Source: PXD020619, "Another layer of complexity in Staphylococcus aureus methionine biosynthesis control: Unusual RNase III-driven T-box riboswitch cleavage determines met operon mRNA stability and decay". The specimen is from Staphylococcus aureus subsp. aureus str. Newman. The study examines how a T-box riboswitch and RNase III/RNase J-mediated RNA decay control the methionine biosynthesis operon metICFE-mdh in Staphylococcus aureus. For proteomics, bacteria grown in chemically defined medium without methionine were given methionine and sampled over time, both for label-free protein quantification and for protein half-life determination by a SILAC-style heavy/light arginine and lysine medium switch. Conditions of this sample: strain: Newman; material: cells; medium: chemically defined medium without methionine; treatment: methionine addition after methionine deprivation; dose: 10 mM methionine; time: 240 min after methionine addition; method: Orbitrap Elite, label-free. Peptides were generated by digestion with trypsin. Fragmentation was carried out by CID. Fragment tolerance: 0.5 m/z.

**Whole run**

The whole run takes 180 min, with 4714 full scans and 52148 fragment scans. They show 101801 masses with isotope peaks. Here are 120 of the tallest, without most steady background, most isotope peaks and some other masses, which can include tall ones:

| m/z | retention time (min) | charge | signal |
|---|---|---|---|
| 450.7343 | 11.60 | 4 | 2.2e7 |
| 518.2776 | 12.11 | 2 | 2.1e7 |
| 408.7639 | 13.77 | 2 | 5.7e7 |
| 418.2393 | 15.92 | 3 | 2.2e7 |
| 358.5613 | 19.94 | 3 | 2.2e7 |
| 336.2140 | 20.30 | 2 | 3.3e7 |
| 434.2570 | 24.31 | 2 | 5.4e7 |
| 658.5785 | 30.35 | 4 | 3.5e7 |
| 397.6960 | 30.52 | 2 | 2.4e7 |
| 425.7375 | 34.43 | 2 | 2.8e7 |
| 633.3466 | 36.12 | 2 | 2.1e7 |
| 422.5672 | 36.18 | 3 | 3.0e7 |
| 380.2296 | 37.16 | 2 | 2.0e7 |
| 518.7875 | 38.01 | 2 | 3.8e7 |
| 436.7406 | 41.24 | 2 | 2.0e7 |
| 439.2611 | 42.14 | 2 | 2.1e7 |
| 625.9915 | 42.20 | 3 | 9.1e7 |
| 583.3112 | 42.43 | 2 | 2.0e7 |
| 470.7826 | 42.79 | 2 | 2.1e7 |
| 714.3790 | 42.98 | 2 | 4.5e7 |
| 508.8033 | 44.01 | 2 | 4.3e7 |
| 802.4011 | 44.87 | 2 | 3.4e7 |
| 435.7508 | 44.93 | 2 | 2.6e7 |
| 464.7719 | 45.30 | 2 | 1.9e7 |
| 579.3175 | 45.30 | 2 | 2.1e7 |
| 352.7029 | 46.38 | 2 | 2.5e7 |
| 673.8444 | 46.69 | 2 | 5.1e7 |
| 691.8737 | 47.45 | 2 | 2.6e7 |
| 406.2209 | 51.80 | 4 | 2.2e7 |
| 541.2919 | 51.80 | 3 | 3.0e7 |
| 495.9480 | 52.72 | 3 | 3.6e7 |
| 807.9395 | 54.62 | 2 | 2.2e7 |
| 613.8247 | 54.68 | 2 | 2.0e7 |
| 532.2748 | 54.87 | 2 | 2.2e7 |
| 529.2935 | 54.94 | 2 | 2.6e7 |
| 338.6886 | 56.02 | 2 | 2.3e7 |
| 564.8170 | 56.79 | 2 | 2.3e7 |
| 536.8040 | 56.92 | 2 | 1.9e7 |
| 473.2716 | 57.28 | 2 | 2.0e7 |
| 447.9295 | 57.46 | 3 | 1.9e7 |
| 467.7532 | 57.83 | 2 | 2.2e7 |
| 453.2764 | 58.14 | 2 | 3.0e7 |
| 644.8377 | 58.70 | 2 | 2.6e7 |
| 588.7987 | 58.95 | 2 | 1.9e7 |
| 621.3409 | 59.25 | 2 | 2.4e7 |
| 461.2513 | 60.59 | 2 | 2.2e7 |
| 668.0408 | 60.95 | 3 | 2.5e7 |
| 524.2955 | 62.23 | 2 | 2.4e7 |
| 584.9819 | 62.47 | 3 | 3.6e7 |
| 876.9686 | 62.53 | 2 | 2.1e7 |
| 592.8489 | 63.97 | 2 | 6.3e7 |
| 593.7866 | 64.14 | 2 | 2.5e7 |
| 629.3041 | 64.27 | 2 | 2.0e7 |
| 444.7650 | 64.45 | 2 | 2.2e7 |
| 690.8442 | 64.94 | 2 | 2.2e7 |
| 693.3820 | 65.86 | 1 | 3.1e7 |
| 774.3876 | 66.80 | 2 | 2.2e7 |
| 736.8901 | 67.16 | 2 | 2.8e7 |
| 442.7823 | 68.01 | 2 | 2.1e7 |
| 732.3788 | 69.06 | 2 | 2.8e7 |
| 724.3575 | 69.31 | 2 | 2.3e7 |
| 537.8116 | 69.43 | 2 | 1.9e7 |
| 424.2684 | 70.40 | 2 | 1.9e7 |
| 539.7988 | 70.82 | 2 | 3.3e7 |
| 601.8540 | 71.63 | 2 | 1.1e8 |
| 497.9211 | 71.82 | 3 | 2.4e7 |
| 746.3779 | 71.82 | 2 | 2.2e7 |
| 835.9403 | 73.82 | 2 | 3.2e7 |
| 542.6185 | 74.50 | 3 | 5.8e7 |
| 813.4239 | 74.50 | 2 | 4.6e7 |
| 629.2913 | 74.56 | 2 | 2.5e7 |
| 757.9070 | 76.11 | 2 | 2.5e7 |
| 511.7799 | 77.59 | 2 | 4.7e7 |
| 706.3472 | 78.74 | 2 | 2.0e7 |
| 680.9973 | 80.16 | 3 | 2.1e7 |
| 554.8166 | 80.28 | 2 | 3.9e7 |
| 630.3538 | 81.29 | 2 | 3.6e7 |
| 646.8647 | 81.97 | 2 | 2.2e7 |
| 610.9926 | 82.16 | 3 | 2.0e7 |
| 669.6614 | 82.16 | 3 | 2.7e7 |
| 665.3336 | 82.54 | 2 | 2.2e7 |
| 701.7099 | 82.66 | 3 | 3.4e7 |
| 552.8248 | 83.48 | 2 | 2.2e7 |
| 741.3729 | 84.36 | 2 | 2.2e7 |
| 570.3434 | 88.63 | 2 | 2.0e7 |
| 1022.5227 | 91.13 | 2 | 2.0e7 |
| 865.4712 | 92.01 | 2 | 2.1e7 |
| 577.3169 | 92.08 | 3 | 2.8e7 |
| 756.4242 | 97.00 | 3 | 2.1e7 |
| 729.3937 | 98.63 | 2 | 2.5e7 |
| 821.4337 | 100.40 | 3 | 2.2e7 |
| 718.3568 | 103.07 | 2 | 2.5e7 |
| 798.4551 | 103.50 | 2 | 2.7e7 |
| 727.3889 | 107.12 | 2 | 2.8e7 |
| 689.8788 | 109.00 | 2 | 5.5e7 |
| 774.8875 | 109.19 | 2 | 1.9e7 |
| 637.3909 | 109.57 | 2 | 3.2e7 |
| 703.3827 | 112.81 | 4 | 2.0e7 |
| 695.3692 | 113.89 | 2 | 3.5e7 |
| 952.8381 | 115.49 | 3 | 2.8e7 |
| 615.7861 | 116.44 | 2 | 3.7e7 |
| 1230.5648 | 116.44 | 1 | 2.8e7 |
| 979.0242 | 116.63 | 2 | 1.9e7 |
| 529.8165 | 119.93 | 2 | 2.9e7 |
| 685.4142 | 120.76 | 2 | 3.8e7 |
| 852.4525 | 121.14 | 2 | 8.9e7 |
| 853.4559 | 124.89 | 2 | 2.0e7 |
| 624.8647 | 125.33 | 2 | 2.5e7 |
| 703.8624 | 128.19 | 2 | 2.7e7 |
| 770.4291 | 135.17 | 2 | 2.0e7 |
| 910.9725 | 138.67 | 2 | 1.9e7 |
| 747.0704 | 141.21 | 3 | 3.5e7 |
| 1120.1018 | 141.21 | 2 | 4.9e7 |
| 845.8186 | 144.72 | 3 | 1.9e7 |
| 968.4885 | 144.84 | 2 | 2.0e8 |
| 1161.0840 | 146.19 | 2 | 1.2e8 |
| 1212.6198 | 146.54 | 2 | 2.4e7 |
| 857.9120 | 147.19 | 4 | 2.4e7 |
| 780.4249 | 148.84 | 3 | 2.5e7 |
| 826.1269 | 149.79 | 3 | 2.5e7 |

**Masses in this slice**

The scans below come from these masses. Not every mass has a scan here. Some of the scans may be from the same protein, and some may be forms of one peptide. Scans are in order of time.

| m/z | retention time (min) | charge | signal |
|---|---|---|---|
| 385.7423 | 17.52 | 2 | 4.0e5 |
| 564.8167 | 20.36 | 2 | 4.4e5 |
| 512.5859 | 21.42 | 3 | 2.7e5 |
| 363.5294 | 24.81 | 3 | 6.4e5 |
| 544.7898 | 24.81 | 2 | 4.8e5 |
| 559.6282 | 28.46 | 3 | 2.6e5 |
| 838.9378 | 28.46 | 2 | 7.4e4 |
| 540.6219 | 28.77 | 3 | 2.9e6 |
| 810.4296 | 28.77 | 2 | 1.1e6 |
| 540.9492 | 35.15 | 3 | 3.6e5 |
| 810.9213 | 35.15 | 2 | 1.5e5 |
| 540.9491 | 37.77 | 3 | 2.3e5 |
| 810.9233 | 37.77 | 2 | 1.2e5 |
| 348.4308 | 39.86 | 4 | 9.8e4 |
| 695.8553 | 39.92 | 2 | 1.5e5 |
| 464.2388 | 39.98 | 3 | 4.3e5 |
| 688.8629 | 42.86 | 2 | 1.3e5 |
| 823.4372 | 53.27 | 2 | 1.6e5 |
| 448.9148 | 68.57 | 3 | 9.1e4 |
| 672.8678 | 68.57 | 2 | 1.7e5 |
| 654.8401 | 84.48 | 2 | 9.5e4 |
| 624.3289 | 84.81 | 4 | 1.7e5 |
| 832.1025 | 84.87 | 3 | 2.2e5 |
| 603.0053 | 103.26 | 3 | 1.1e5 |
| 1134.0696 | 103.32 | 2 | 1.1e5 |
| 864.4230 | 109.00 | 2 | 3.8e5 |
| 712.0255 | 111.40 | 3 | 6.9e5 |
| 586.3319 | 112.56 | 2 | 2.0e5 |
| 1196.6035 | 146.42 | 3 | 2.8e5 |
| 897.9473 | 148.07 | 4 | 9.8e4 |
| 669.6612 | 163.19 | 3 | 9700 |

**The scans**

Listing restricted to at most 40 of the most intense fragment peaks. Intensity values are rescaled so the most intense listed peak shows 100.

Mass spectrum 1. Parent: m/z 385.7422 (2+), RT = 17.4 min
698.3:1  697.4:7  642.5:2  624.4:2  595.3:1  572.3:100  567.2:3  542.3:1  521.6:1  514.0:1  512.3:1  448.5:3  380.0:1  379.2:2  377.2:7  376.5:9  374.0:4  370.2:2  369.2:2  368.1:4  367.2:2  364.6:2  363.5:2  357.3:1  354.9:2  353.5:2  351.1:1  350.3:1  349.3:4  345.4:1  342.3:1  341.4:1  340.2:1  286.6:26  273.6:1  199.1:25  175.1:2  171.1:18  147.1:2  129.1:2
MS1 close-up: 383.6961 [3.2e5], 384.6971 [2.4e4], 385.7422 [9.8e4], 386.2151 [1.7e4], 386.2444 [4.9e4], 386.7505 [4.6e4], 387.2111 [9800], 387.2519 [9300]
Sequence: no reliable match

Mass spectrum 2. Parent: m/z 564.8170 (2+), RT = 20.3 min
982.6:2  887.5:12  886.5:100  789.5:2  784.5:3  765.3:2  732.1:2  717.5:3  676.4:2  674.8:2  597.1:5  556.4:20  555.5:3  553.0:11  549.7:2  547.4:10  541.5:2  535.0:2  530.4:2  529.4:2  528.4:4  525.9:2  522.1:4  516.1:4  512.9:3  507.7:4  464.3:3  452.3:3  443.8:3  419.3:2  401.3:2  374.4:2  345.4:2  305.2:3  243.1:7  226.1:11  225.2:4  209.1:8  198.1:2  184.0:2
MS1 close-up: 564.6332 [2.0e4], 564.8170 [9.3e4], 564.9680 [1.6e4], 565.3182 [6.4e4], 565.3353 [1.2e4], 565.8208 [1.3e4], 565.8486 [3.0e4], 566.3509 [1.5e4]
Sequence: NKPLSEDVVK
Confidence: confident, 98%
From: NADPH-dependent oxidoreductase (nfrA, Q99WJ6)
Fragment matches:
y_3 345.4
y_6 676.4
y_7 789.5
y_8 886.5
y_8++ 443.8
b_2 243.1
b_7 784.5
b_9 982.6
b_2-H2O 225.2
b_2-NH3 226.1
y_8 13C 887.5

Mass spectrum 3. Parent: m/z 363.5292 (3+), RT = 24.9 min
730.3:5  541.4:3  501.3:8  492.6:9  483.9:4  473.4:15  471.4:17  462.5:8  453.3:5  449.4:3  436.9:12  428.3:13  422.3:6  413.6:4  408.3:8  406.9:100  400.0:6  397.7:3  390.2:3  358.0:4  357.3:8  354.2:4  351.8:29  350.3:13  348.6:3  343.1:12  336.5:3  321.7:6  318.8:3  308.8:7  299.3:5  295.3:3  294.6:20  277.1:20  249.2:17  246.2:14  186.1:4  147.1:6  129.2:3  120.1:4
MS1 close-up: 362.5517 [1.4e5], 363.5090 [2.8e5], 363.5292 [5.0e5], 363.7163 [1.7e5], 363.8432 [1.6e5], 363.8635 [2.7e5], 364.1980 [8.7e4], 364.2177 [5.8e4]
Sequence: SEHVYNLVK
Confidence: confident, 98%
From: a variant or close relative of NADPH-dependent oxidoreductase (nfrA, Q99WJ6)
Fragment matches:
y_1 147.1
y_2 246.2
y_4 473.4
y_5++ 318.8
y_7++ 436.9
y_8++ 501.3
b_3 354.2
b_4 453.3
b_5++ 308.8
b_6 730.3
b_7++ 422.3
y_1-H2O 129.2
y_8-H2O++ 492.6

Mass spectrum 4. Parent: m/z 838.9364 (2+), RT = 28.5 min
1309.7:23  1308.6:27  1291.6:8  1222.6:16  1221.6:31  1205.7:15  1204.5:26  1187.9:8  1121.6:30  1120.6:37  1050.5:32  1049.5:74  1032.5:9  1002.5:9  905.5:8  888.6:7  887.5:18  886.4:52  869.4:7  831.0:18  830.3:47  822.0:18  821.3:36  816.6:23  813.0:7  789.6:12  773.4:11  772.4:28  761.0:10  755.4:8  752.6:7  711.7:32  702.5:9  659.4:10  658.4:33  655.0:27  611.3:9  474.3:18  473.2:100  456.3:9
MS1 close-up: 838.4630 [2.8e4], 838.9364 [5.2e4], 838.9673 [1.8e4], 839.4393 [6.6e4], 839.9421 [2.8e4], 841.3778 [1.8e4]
Sequence: VGVLSTAYNNK[+57.0215]PNSR
Confidence: fairly confident, 90%
From: Pyridoxamine 5'-phosphate oxidase N-terminal domain-containing protein (NWMN_2282, A0A0H3KET0)
Fragment matches:
y_4 473.2
y_5 658.4
y_6 772.4
y_7 886.4
y_8 1049.5
y_9 1120.6
y_10 1221.6
y_11 1308.6
y_11++ 655.0
y_12++ 711.7
y_13++ 761.0
y_14++ 789.6
b_5 456.3
b_9 905.5
y_6-NH3 755.4
y_7-NH3 869.4
y_8-NH3 1032.5
y_11-NH3 1291.6
y_12-H2O++ 702.5
b_10-NH3 1002.5
y_10++ or b_7-NH3 611.3
b_11 or y_10-NH3 1204.5
precursor-H2O++ 830.3
y_4 13C 474.3
y_5 13C 659.4
y_7 13C 887.5
y_8 13C 1050.5
y_9 13C 1121.6
y_10 13C 1222.6
y_11 13C 1309.7

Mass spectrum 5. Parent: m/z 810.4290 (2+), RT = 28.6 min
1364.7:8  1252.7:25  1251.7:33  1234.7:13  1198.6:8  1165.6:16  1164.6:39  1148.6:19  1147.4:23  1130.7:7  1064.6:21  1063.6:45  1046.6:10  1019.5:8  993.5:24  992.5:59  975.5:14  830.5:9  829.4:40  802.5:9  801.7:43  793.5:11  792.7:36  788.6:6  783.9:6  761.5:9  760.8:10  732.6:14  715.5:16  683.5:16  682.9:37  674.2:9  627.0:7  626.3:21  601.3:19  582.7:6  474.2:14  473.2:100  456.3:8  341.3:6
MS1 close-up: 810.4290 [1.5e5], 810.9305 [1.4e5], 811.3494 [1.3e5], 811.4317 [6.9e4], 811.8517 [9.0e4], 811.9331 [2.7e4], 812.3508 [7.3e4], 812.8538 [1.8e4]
Relative to scan 4, this peptide measures about 57.01 Da lighter. The peaks in common include scan 4's b_5 and y_4. Shifted by that mass: scan 4's y_5 to 601.3, y_6 to 715.5, y_7 to 829.4, y_8 to 992.5, y_9 to 1063.6.
Sequence: VGVLSTAYNNKPNSR
Confidence: confident, 99%
From: Pyridoxamine 5'-phosphate oxidase N-terminal domain-containing protein (NWMN_2282, A0A0H3KET0)
Fragment matches:
y_4 473.2
y_5 601.3
y_6 715.5
y_7 829.4
y_8 992.5
y_9 1063.6
y_10 1164.6
y_10++ 582.7
y_11 1251.7
y_11++ 626.3
y_12 1364.7
y_12++ 682.9
y_13++ 732.6
y_14++ 760.8
b_5 456.3
b_10 1019.5
y_8-NH3 975.5
y_9-NH3 1046.6
b_11-NH3 1130.7
a_4 341.3
precursor-H2O++ 801.7
y_4 13C 474.2
y_7 13C 830.5
y_8 13C 993.5
y_9 13C 1064.6
y_10 13C 1165.6
y_11 13C 1252.7

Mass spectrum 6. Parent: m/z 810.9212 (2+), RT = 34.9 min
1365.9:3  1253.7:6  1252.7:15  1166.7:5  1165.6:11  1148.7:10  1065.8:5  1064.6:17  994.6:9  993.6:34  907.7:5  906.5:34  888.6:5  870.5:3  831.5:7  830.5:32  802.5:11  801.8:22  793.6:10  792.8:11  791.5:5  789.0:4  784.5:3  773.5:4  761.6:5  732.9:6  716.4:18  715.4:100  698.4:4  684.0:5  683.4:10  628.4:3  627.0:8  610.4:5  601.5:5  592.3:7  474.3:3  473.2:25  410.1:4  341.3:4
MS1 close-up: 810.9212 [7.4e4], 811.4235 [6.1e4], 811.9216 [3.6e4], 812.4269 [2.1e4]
Relative to scan 5, this peptide measures about 0.98 Da heavier. The peaks in common include scan 5's y_4, y_5, y_6, y_12++ and y_13++.
Sequence: VGVLSTAYN[+0.9840]NKPNSR
Confidence: confident, 98%
From: Pyridoxamine 5'-phosphate oxidase N-terminal domain-containing protein (NWMN_2282, A0A0H3KET0)
Fragment matches:
y_4 473.2
y_5 601.5
y_6 715.4
y_7 830.5
y_8 993.6
y_9 1064.6
y_10 1165.6
y_11 1252.7
y_11++ 627.0
y_12 1365.9
y_12++ 683.4
y_13++ 732.9
y_14++ 761.6
b_7 628.4
b_8 791.5
b_9 906.5
b_11 1148.7
y_6-NH3 698.4
b_7-H2O 610.4
b_8-H2O 773.5
b_9-H2O 888.6
a_4 341.3
precursor-H2O++ 801.8
y_4 13C 474.3
y_6 13C 716.4
y_7 13C 831.5
b_9 13C 907.7
y_8 13C 994.6
y_9 13C 1065.8
y_10 13C 1166.7
y_11 13C 1253.7

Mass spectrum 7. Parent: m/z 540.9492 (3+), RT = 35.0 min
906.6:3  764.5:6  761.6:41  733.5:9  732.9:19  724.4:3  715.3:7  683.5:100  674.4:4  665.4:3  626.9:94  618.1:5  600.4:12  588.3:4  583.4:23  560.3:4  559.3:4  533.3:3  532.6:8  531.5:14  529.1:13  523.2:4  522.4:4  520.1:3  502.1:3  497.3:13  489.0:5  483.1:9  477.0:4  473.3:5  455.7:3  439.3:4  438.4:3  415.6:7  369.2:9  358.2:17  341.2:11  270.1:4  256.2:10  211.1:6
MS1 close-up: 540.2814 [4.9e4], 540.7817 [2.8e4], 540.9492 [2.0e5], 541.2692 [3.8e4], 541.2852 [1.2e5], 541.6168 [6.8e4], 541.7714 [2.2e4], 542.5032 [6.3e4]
Same neutral mass as scan 6, at another charge and at about the same time. Recurring here: scan 6's b_9, y_4, y_11++, y_12++, y_13++ and y_14++.
Sequence: VGVLSTAYN[+0.9840]NKPNSR
Confidence: confident, 98%
From: Pyridoxamine 5'-phosphate oxidase N-terminal domain-containing protein (NWMN_2282, A0A0H3KET0)
Fragment matches:
y_4 473.3
y_7++ 415.6
y_8++ 497.3
y_11++ 626.9
y_12++ 683.5
y_13++ 732.9
y_14++ 761.6
b_3 256.2
b_4 369.2
b_9 906.6
b_5-H2O 438.4
a_4 341.2
y_3-H2O or y_6++ 358.2
y_10++ or y_5-H2O 583.4

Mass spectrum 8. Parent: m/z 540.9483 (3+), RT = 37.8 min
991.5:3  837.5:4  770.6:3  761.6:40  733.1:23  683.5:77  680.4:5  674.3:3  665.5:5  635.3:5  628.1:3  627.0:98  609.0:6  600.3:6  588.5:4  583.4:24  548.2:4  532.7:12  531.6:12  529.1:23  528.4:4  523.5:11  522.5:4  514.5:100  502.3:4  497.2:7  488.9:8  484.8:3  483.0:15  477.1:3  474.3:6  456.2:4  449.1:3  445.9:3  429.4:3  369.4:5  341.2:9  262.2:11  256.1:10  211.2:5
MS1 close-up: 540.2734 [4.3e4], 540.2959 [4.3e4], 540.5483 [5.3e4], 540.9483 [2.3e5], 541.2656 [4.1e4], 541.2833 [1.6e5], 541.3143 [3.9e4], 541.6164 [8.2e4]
The same precursor as scan 7, but 3 min later. A modification may sit on another residue here, which would move the fragments between the two sites. Shared peaks include that scan's b_3, b_4, y_8++, y_11++, y_12++, y_13++ and y_14++.
Sequence: VGVLSTAYNNKPN[+0.9840]SR
Confidence: fairly confident, 95%
From: Pyridoxamine 5'-phosphate oxidase N-terminal domain-containing protein (NWMN_2282, A0A0H3KET0)
Fragment matches:
y_2 262.2
y_4 474.3
y_8++ 497.2
y_9++ 532.7
y_10++ 583.4
y_11++ 627.0
y_12++ 683.5
y_13++ 733.1
y_14++ 761.6
b_3 256.1
b_4 369.4
b_13++ 680.4
a_4 341.2

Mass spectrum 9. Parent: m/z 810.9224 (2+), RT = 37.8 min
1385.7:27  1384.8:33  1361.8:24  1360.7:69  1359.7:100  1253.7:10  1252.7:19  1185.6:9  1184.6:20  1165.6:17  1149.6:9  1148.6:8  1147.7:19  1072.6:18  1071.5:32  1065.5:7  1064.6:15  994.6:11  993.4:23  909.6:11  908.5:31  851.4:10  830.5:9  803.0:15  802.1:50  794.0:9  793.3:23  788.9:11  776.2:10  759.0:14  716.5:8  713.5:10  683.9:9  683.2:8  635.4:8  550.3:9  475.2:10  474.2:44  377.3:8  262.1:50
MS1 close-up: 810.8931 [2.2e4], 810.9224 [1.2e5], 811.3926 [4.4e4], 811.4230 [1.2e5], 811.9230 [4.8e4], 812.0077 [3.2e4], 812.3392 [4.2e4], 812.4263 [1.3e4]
Same precursor as scan 6, but 3 min later. A modification may sit on another residue here, which would move the fragments between the two sites. Shared peaks include that scan's y_7, y_8, y_9, y_10, y_11 and y_12++.
Sequence: VGVLSTAYNNKPN[+0.9840]SR
Confidence: confident, 99%
From: Pyridoxamine 5'-phosphate oxidase N-terminal domain-containing protein (NWMN_2282, A0A0H3KET0)
Fragment matches:
y_2 262.1
y_3 377.3
y_4 474.2
y_6 716.5
y_7 830.5
y_8 993.4
y_9 1064.6
y_10 1165.6
y_11 1252.7
y_12++ 683.2
b_11 1147.7
b_13 1359.7
precursor-H2O++ 802.1
y_4 13C 475.2
y_8 13C 994.6
y_9 13C 1065.5
b_11 13C 1148.6
y_11 13C 1253.7
b_13 13C 1360.7

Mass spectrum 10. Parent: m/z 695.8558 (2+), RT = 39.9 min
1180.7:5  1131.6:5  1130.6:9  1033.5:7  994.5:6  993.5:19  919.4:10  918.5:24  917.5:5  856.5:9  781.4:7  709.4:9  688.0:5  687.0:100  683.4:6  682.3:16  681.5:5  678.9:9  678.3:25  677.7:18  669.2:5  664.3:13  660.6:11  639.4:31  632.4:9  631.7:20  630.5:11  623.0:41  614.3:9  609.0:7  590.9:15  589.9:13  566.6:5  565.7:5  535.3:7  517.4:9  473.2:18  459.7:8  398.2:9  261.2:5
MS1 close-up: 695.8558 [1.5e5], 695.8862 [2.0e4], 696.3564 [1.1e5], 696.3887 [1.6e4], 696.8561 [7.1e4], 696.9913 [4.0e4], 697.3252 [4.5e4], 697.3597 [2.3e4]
Sequence: LPFDHVFHHNK
Confidence: confident, 99%
From: NADPH-dependent oxidoreductase (nfrA, Q99WJ6)
Fragment matches:
y_2 261.2
y_3 398.2
y_4 535.3
y_5 682.3
y_6 781.4
y_7 918.5
y_7++ 459.7
y_8 1033.5
y_8++ 517.4
y_9 1180.7
y_9++ 590.9
y_10++ 639.4
b_4 473.2
b_6 709.4
b_7 856.5
b_8 993.5
b_9 1130.6
b_9++ 565.7
b_10++ 623.0
y_5-H2O 664.3
y_10-H2O++ 630.5
a_6 681.5
precursor-H2O++ 687.0
y_5 13C 683.4
y_7 13C 919.4
b_8 13C 994.5
b_9 13C 1131.6

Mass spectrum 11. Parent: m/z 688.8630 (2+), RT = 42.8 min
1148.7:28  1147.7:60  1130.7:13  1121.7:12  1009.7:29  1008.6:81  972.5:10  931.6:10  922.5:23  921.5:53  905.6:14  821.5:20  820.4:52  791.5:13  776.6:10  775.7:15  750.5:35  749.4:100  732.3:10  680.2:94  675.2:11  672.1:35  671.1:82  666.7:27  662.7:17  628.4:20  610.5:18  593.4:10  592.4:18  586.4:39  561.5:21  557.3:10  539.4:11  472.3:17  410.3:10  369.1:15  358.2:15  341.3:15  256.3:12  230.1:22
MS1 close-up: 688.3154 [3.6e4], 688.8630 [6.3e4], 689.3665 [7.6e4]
Compared with scan 5, this peptide measures about 243.13 Da lighter. Moved by the same mass: that scan's y_4 to 230.1 (y_2 here), y_5 to 358.2 (y_3 here), y_6 to 472.3 (y_4 here), y_7 to 586.4 (y_5 here), y_8 to 749.4 (y_6 here).
Sequence: VGVLSTAYNNKPN
Confidence: confident, 99%
From: Pyridoxamine 5'-phosphate oxidase N-terminal domain-containing protein (NWMN_2282, A0A0H3KET0)
Fragment matches:
y_2 230.1
y_3 358.2
y_4 472.3
y_5 586.4
y_6 749.4
y_7 820.4
y_8 921.5
y_9 1008.6
y_10 1121.7
y_10++ 561.5
b_3 256.3
b_6 557.3
b_7 628.4
b_8 791.5
b_9 905.6
b_11 1147.7
y_6-NH3 732.3
b_6-H2O 539.4
a_4 or y_3-NH3 341.3
precursor-H2O++ 680.2
y_6 13C 750.5
y_7 13C 821.5
y_8 13C 922.5
y_9 13C 1009.7
b_11 13C 1148.7

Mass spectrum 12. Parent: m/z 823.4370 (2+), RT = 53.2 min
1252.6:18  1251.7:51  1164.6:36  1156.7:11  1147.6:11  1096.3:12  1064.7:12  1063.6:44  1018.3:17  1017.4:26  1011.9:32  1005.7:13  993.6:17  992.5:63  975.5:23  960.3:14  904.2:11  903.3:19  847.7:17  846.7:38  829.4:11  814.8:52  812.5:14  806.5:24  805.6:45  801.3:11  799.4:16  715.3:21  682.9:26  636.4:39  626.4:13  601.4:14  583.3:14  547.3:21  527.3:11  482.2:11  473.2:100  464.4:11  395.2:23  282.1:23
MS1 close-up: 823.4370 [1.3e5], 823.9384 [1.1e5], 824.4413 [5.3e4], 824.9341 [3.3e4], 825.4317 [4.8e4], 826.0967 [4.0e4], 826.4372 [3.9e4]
Compared with scan 5, the neutral mass is about 26.02 Da heavier. Shared peaks include that scan's y_5, y_6, y_7, y_8, y_9, y_10, y_11 and y_12++. Shifted by that mass: scan 5's b_5 to 482.2.
Sequence: [+26.0157]-VGVLSTAYNNKPNSR
Confidence: leaning, 80%
From: Pyridoxamine 5'-phosphate oxidase N-terminal domain-containing protein (NWMN_2282, A0A0H3KET0), if the peptide is right
Fragment matches:
y_4 473.2
y_5 601.4
y_6 715.3
y_7 829.4
y_8 992.5
y_9 1063.6
y_10 1164.6
y_11 1251.7
y_12++ 682.9
b_3 282.1
b_4 395.2
b_5 482.2
b_6 583.3
y_7-NH3 812.5
y_8-NH3 975.5
y_10-NH3 1147.6
b_5-H2O 464.4
b_8-H2O 799.4
y_11++ or a_7 626.4
precursor-H2O++ 814.8
y_8 13C 993.6
y_9 13C 1064.7

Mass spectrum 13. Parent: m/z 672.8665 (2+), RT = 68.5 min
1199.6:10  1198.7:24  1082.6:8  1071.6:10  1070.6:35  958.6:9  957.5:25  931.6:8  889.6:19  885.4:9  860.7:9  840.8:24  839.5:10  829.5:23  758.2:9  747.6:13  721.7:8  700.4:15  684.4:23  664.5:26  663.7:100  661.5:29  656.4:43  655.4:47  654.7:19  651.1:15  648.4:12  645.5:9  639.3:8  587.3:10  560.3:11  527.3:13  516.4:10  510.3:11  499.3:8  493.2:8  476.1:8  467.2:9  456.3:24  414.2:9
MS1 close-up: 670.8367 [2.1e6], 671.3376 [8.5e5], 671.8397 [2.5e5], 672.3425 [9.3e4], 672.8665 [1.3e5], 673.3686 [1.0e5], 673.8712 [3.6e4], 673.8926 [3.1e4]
Sequence: ARLDMLEQLQK
Confidence: confident, 99%
From: NADPH-dependent oxidoreductase (nfrA, Q99WJ6)
Fragment matches:
y_4 516.4
y_5 645.5
y_7 889.6
b_4 456.3
b_5 587.3
b_6 700.4
b_7 829.5
b_8 957.5
b_9 1070.6
b_10 1198.7
y_4-NH3 499.3
precursor-H2O++ 663.7
b_8 13C 958.6
b_9 13C 1071.6
b_10 13C 1199.6

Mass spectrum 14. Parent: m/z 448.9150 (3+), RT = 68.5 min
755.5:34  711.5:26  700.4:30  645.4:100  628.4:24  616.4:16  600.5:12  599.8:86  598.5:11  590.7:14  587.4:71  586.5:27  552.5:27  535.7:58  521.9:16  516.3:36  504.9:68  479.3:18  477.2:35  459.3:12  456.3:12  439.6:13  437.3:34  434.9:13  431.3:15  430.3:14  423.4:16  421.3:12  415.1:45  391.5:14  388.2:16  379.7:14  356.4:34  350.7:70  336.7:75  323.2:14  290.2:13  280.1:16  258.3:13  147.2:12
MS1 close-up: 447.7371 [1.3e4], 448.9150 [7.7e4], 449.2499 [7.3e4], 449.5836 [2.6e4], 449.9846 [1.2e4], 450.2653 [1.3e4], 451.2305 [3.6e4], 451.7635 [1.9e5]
Same neutral mass as scan 13, at another charge and at about the same time. Shared peaks include that scan's b_4, b_5, b_6, y_4 and y_5.
Sequence: ARLDMLEQLQK
Confidence: confident, 99%
From: NADPH-dependent oxidoreductase (nfrA, Q99WJ6)
Fragment matches:
y_1 147.2
y_3 388.2
y_4 516.3
y_5 645.4
y_6++ 379.7
b_4 456.3
b_5 587.4
b_6 700.4
b_6++ 350.7
b_7++ 415.1
b_8++ 479.3
b_9++ 535.7
b_10++ 599.8
y_5++ or b_3-H2O 323.2
y_5-NH3 or y_10-H2O++ 628.4

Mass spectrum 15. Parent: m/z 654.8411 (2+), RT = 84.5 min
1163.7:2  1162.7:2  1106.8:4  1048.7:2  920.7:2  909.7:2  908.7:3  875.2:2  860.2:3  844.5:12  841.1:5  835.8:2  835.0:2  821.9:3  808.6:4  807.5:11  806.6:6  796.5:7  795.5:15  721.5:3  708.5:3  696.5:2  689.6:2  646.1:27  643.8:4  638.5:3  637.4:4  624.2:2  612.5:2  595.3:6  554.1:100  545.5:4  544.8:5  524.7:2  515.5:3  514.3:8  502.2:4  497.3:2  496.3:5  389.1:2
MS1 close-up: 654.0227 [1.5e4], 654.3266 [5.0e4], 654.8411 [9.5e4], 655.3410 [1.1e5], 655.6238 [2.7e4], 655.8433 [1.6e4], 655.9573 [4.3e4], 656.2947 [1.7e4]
Sequence: SDPTLSIYDAVK
Confidence: confident, 99%
From: UPF0735 ACT domain-containing protein NWMN_1545 (NWMN_1545, A6QHI5)
Fragment matches:
y_5 595.3
y_6 708.5
y_7 795.5
y_8 908.7
y_10 1106.8
y_10++ 554.1
b_5 514.3
b_11 1162.7
b_5-H2O 496.3
b_7-H2O 696.5
precursor-H2O++ 646.1
b_5 13C 515.5
y_7 13C 796.5
y_8 13C 909.7

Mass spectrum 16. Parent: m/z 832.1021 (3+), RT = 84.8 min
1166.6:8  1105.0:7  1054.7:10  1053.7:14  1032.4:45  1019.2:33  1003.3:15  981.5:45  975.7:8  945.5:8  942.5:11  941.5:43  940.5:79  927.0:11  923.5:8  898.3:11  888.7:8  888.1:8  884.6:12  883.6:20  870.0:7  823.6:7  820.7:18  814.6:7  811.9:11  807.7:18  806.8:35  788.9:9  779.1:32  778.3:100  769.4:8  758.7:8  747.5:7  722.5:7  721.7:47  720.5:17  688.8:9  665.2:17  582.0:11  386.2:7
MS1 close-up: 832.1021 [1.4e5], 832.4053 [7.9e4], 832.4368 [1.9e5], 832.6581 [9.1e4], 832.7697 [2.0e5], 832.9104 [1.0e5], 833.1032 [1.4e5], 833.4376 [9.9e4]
Sequence: VKEIKDNPAAYVLLGYNDTTNR
Confidence: tentative, 60%
From: Pyridoxamine 5'-phosphate oxidase N-terminal domain-containing protein (NWMN_2282, A0A0H3KET0), if the peptide is right
Fragment matches:
y_6 720.5
y_7 883.6
y_8 940.5
y_9 1053.7
y_10 1166.6
b_12++ 665.2
b_13++ 721.7
b_14++ 778.3
b_15++ 806.8
b_16++ 888.1
y_8-NH3 923.5
y_7 13C 884.6
y_8 13C 941.5
y_9 13C 1054.7

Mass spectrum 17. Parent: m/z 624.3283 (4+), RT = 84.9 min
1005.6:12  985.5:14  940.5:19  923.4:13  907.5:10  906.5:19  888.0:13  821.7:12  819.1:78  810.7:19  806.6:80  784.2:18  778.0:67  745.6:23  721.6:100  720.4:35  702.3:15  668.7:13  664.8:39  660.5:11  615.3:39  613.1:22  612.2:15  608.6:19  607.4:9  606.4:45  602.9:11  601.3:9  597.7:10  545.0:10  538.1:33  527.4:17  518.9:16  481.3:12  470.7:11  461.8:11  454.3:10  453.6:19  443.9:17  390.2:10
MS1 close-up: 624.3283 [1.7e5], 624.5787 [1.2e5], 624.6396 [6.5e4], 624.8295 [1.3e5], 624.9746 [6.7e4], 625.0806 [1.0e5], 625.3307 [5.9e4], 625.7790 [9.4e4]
Sequence: VKEIKDNPAAYVLLGYNDTTNR
Confidence: fairly confident, 90%
From: Pyridoxamine 5'-phosphate oxidase N-terminal domain-containing protein (NWMN_2282, A0A0H3KET0)
Fragment matches:
y_3 390.2
y_5 606.4
y_6 720.4
y_8 940.5
y_9++ 527.4
b_11++ 615.3
b_12++ 664.8
b_12+++ 443.9
b_13++ 721.6
b_14++ 778.0
b_15++ 806.6
b_15+++ 538.1
b_16++ 888.0
y_8-NH3 923.4
b_8-H2O 906.5
y_5 13C 607.4
b_8-H2O 13C 907.5

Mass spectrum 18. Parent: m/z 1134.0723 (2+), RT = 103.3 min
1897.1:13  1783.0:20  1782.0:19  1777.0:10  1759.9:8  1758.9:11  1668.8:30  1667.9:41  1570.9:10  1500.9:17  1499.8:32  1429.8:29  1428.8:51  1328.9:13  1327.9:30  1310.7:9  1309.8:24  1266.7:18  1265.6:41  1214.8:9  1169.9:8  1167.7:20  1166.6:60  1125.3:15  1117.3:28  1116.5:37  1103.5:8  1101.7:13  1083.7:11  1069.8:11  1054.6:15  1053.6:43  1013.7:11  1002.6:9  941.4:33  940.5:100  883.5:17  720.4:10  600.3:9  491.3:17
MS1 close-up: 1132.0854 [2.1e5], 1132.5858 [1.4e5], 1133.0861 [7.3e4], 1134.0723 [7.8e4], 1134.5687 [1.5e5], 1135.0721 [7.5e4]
Sequence: EIKDNPAAYVLLGYNDTTNR
Confidence: confident, 99%
From: Pyridoxamine 5'-phosphate oxidase N-terminal domain-containing protein (NWMN_2282, A0A0H3KET0)
Fragment matches:
y_4 491.3
y_6 720.4
y_7 883.5
y_8 940.5
y_9 1053.6
y_10 1166.6
y_11 1265.6
y_12 1428.8
y_13 1499.8
y_14 1570.9
y_15 1667.9
y_16 1782.0
y_17 1897.1
y_19++ 1069.8
b_5 600.3
b_9 1002.6
b_10 1101.7
b_11 1214.8
b_12 1327.9
b_16 1777.0
b_10-H2O 1083.7
b_12-H2O 1309.8
b_16-H2O 1758.9
precursor-H2O++ 1125.3
y_8 13C 941.4
y_9 13C 1054.6
y_10 13C 1167.7
y_11 13C 1266.7
b_12-H2O 13C 1310.7
b_12 13C 1328.9
y_12 13C 1429.8
y_13 13C 1500.9
y_15 13C 1668.8
y_16 13C 1783.0

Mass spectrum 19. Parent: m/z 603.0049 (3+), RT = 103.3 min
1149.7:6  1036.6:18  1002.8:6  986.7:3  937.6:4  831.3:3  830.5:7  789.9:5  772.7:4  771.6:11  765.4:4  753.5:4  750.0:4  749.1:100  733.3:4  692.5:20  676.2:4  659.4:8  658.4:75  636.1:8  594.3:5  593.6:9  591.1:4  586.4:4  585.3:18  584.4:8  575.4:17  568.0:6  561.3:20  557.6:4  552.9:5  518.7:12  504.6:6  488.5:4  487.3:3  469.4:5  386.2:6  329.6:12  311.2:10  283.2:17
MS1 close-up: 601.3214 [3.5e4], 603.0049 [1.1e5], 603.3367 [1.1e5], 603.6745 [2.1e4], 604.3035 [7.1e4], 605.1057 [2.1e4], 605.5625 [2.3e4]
Sequence: FYLIREDVLPESVVK
Confidence: confident, 99%
From: UPF0735 ACT domain-containing protein NWMN_1545 (NWMN_1545, A6QHI5)
Fragment matches:
y_5 561.3
y_6 658.4
y_6++ 329.6
y_7 771.6
y_7++ 386.2
y_11++ 636.1
y_12++ 692.5
y_13++ 749.1
y_14++ 830.5
b_2 311.2
b_7 937.6
b_7++ 469.4
b_8 1036.6
b_8++ 518.7
b_9 1149.7
b_9++ 575.4
y_7-H2O 753.5
a_2 283.2
y_6 13C 659.4
y_7 13C 772.7

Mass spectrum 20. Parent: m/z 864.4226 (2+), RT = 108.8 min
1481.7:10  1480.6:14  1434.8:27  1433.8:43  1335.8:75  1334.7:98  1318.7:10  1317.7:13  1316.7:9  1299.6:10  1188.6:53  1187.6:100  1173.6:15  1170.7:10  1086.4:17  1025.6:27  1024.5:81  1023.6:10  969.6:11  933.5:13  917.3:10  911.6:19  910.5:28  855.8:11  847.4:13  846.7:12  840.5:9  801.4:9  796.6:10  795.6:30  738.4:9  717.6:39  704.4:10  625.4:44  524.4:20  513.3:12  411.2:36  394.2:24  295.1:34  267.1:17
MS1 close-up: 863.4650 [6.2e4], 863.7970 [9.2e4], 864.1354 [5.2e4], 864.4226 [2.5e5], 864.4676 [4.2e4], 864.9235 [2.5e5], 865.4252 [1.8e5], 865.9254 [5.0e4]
Sequence: YMVFYNDGLTLYTK
Confidence: confident, 99%
From: Pyridoxamine 5'-phosphate oxidase N-terminal domain-containing protein (NWMN_2282, A0A0H3KET0)
Fragment matches:
y_3 411.2
y_4 524.4
y_5 625.4
y_6 738.4
y_7 795.6
y_8 910.5
y_9 1024.5
y_10 1187.6
y_11 1334.7
y_12 1433.8
y_12++ 717.6
b_2 295.1
b_3 394.2
b_5 704.4
b_7 933.5
b_11 1317.7
b_12 1480.6
y_11-H2O 1316.7
b_6-NH3 801.4
b_9-NH3 1086.4
b_11-H2O 1299.6
a_2 267.1
y_7 13C 796.6
y_8 13C 911.6
y_9 13C 1025.6
y_10 13C 1188.6
b_11 13C 1318.7
y_11 13C 1335.8
y_12 13C 1434.8
b_12 13C 1481.7

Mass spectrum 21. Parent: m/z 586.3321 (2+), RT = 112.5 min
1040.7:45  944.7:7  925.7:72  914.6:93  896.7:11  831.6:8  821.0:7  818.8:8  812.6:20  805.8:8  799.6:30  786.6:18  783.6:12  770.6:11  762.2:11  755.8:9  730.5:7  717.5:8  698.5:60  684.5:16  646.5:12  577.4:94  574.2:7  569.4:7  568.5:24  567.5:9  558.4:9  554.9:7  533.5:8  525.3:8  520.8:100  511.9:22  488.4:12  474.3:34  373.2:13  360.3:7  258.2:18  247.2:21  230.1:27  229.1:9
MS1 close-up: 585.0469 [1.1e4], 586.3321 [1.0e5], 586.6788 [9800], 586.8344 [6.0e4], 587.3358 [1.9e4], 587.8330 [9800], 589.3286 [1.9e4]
Sequence: [+57.0215]-SLDTPIKIDL
Confidence: leaning, 65%
From: Pyridoxamine 5'-phosphate oxidase N-terminal domain-containing protein (NWMN_2282, A0A0H3KET0), if the peptide is right
Fragment matches:
y_2 247.2
y_3 360.3
y_4 488.4
y_6 698.5
y_7 799.6
y_8 914.6
b_2 258.2
b_3 373.2
b_4 474.3
b_6 684.5
b_7 812.6
b_8 925.7
b_9 1040.7
b_9++ 520.8
y_2-H2O 229.1
a_2 or y_2-NH3 230.1
precursor-H2O++ 577.4

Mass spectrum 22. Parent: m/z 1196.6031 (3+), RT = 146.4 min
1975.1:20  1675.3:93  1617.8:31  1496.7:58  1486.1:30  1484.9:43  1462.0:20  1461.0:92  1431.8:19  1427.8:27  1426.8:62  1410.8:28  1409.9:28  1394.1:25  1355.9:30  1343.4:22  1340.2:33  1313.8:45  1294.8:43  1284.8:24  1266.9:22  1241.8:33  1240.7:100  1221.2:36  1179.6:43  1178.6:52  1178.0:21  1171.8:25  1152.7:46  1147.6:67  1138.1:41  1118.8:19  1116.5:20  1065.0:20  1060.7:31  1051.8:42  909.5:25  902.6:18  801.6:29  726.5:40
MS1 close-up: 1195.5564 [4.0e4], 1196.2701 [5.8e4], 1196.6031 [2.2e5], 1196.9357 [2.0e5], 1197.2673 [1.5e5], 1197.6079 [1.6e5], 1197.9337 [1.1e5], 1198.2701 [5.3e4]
Sequence: VREILDLPDYVFPVFGMAVGEPADDENGAAKPR
Confidence: tentative, 60%
Alternatives: THDIEAEIFDLAEKPLNQLDFSGTTPSIDEIK as its M+1 isotope (doubtful, 20%)
From: NADPH-dependent oxidoreductase (nfrA, Q99WJ6), if the peptide is right
Fragment matches (first sequence):
y_12 1240.7
y_14 1426.8
y_21++ 1065.0
y_22++ 1138.1
y_27++ 1431.8
b_6 726.5
b_11 1313.8
b_12 1461.0
b_15++ 902.6
b_17-NH3 1975.1
y_12 13C 1241.8
y_14 13C 1427.8
b_12 13C 1462.0

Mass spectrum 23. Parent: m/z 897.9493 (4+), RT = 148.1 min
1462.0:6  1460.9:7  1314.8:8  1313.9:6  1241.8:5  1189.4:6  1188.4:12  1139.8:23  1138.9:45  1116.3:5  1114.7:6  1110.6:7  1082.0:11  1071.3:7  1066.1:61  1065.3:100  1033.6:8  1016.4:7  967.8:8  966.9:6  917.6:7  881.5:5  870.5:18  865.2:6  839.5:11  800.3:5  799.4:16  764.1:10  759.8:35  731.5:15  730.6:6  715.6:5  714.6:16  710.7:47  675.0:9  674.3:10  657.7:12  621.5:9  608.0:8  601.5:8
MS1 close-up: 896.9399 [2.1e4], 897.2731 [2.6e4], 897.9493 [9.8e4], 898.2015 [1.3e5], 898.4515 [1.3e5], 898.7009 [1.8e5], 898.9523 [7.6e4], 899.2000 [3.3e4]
Sequence: VREILDLPDYVFPVFGMAVGEPADDEN[+0.9840]GAAKPR
Confidence: leaning, 65%
From: NADPH-dependent oxidoreductase (nfrA, Q99WJ6), if the peptide is right
Fragment matches:
y_12 1241.8
y_12++ 621.5
y_15++ 764.1
y_16++ 799.4
y_17++ 865.2
y_19++ 966.9
y_20++ 1016.4
y_21++ 1065.3
y_21+++ 710.7
y_22++ 1138.9
y_22+++ 759.8
y_23++ 1188.4
y_26+++ 917.6
b_7 839.5
b_10++ 608.0
b_11 1313.9
b_11++ 657.7
b_12 1460.9
b_19++ 1082.0
b_9-H2O 1033.6
y_7 or y_14++ 714.6
b_12 13C 1462.0

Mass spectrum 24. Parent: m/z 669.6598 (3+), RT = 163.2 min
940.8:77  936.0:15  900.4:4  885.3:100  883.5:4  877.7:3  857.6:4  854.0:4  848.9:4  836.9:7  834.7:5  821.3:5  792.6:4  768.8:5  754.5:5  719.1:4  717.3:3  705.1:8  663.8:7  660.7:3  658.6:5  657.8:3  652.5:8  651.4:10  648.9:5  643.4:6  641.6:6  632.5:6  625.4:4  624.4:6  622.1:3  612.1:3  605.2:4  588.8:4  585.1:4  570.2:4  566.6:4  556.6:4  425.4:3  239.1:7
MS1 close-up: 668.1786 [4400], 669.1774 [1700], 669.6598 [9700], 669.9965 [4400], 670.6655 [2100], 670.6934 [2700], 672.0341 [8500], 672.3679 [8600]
Sequence: unassigned

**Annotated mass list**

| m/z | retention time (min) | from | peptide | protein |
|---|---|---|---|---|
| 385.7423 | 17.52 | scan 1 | no label | - |
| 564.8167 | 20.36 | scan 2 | NKPLSEDVVK | nfrA |
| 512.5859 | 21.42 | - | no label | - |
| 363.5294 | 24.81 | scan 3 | SEHVYNLVK | a variant or close relative of nfrA |
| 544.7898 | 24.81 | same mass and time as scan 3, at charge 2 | SEHVYNLVK | a variant or close relative of nfrA |
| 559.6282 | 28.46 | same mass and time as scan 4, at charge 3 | VGVLSTAYNNK[+57.0215]PNSR | Pyridoxamine 5'-phosphate oxidase N-terminal domain-containing protein (A0A0H3KET0) |
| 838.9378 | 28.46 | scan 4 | VGVLSTAYNNK[+57.0215]PNSR | Pyridoxamine 5'-phosphate oxidase N-terminal domain-containing protein (A0A0H3KET0) |
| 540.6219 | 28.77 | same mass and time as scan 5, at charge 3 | VGVLSTAYNNKPNSR | Pyridoxamine 5'-phosphate oxidase N-terminal domain-containing protein (A0A0H3KET0) |
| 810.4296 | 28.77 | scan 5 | VGVLSTAYNNKPNSR | Pyridoxamine 5'-phosphate oxidase N-terminal domain-containing protein (A0A0H3KET0) |
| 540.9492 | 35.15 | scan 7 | VGVLSTAYN[+0.9840]NKPNSR | Pyridoxamine 5'-phosphate oxidase N-terminal domain-containing protein (A0A0H3KET0) |
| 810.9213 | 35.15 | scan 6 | VGVLSTAYN[+0.9840]NKPNSR | Pyridoxamine 5'-phosphate oxidase N-terminal domain-containing protein (A0A0H3KET0) |
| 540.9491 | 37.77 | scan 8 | VGVLSTAYNNKPN[+0.9840]SR | Pyridoxamine 5'-phosphate oxidase N-terminal domain-containing protein (A0A0H3KET0) |
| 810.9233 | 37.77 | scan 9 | VGVLSTAYNNKPN[+0.9840]SR | Pyridoxamine 5'-phosphate oxidase N-terminal domain-containing protein (A0A0H3KET0) |
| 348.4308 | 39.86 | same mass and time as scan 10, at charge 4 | LPFDHVFHHNK | nfrA |
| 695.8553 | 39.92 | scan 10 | LPFDHVFHHNK | nfrA |
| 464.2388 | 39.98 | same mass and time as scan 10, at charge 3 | LPFDHVFHHNK | nfrA |
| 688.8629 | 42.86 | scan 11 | VGVLSTAYNNKPN | Pyridoxamine 5'-phosphate oxidase N-terminal domain-containing protein (A0A0H3KET0) |
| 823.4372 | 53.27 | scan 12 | [+26.0157]-VGVLSTAYNNKPNSR (uncertain) | Pyridoxamine 5'-phosphate oxidase N-terminal domain-containing protein (A0A0H3KET0), if the peptide is right |
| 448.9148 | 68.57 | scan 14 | ARLDMLEQLQK | nfrA |
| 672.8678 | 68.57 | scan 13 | ARLDMLEQLQK | nfrA |
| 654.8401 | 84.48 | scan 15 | SDPTLSIYDAVK | NWMN_1545 |
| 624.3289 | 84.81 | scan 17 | VKEIKDNPAAYVLLGYNDTTNR | Pyridoxamine 5'-phosphate oxidase N-terminal domain-containing protein (A0A0H3KET0) |
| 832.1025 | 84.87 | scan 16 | VKEIKDNPAAYVLLGYNDTTNR (uncertain) | Pyridoxamine 5'-phosphate oxidase N-terminal domain-containing protein (A0A0H3KET0), if the peptide is right |
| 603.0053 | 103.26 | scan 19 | FYLIREDVLPESVVK | NWMN_1545 |
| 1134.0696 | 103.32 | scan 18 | EIKDNPAAYVLLGYNDTTNR | Pyridoxamine 5'-phosphate oxidase N-terminal domain-containing protein (A0A0H3KET0) |
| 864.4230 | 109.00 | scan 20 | YMVFYNDGLTLYTK | Pyridoxamine 5'-phosphate oxidase N-terminal domain-containing protein (A0A0H3KET0) |
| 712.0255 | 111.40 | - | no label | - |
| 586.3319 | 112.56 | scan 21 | [+57.0215]-SLDTPIKIDL (uncertain) | Pyridoxamine 5'-phosphate oxidase N-terminal domain-containing protein (A0A0H3KET0), if the peptide is right |
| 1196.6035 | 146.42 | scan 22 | VREILDLPDYVFPVFGMAVGEPADDENGAAKPR (uncertain) | nfrA, if the peptide is right |
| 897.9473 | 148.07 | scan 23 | VREILDLPDYVFPVFGMAVGEPADDEN[+0.9840]GAAKPR (uncertain) | nfrA, if the peptide is right |
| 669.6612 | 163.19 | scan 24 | no label | - |

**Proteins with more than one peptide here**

- Scans 2, 3, 10, 13 and 14: 4 peptides of NADPH-dependent oxidoreductase (nfrA, Q99WJ6) or of its close relatives. Scans 22 and 23 may belong here too.
- Scans 4, 5, 6, 7, 8, 9, 11, 17, 18 and 20: 5 peptides of Pyridoxamine 5'-phosphate oxidase N-terminal domain-containing protein (NWMN_2282, A0A0H3KET0). These scans cover residues 19-47 and 55-76 of its 140 residues. Scans 12, 16 and 21 may belong here too.
- Scans 15 and 19: 2 peptides of UPF0735 ACT domain-containing protein NWMN_1545 (NWMN_1545, A6QHI5). These scans cover residues 10-24 and 34-45 of its 152 residues.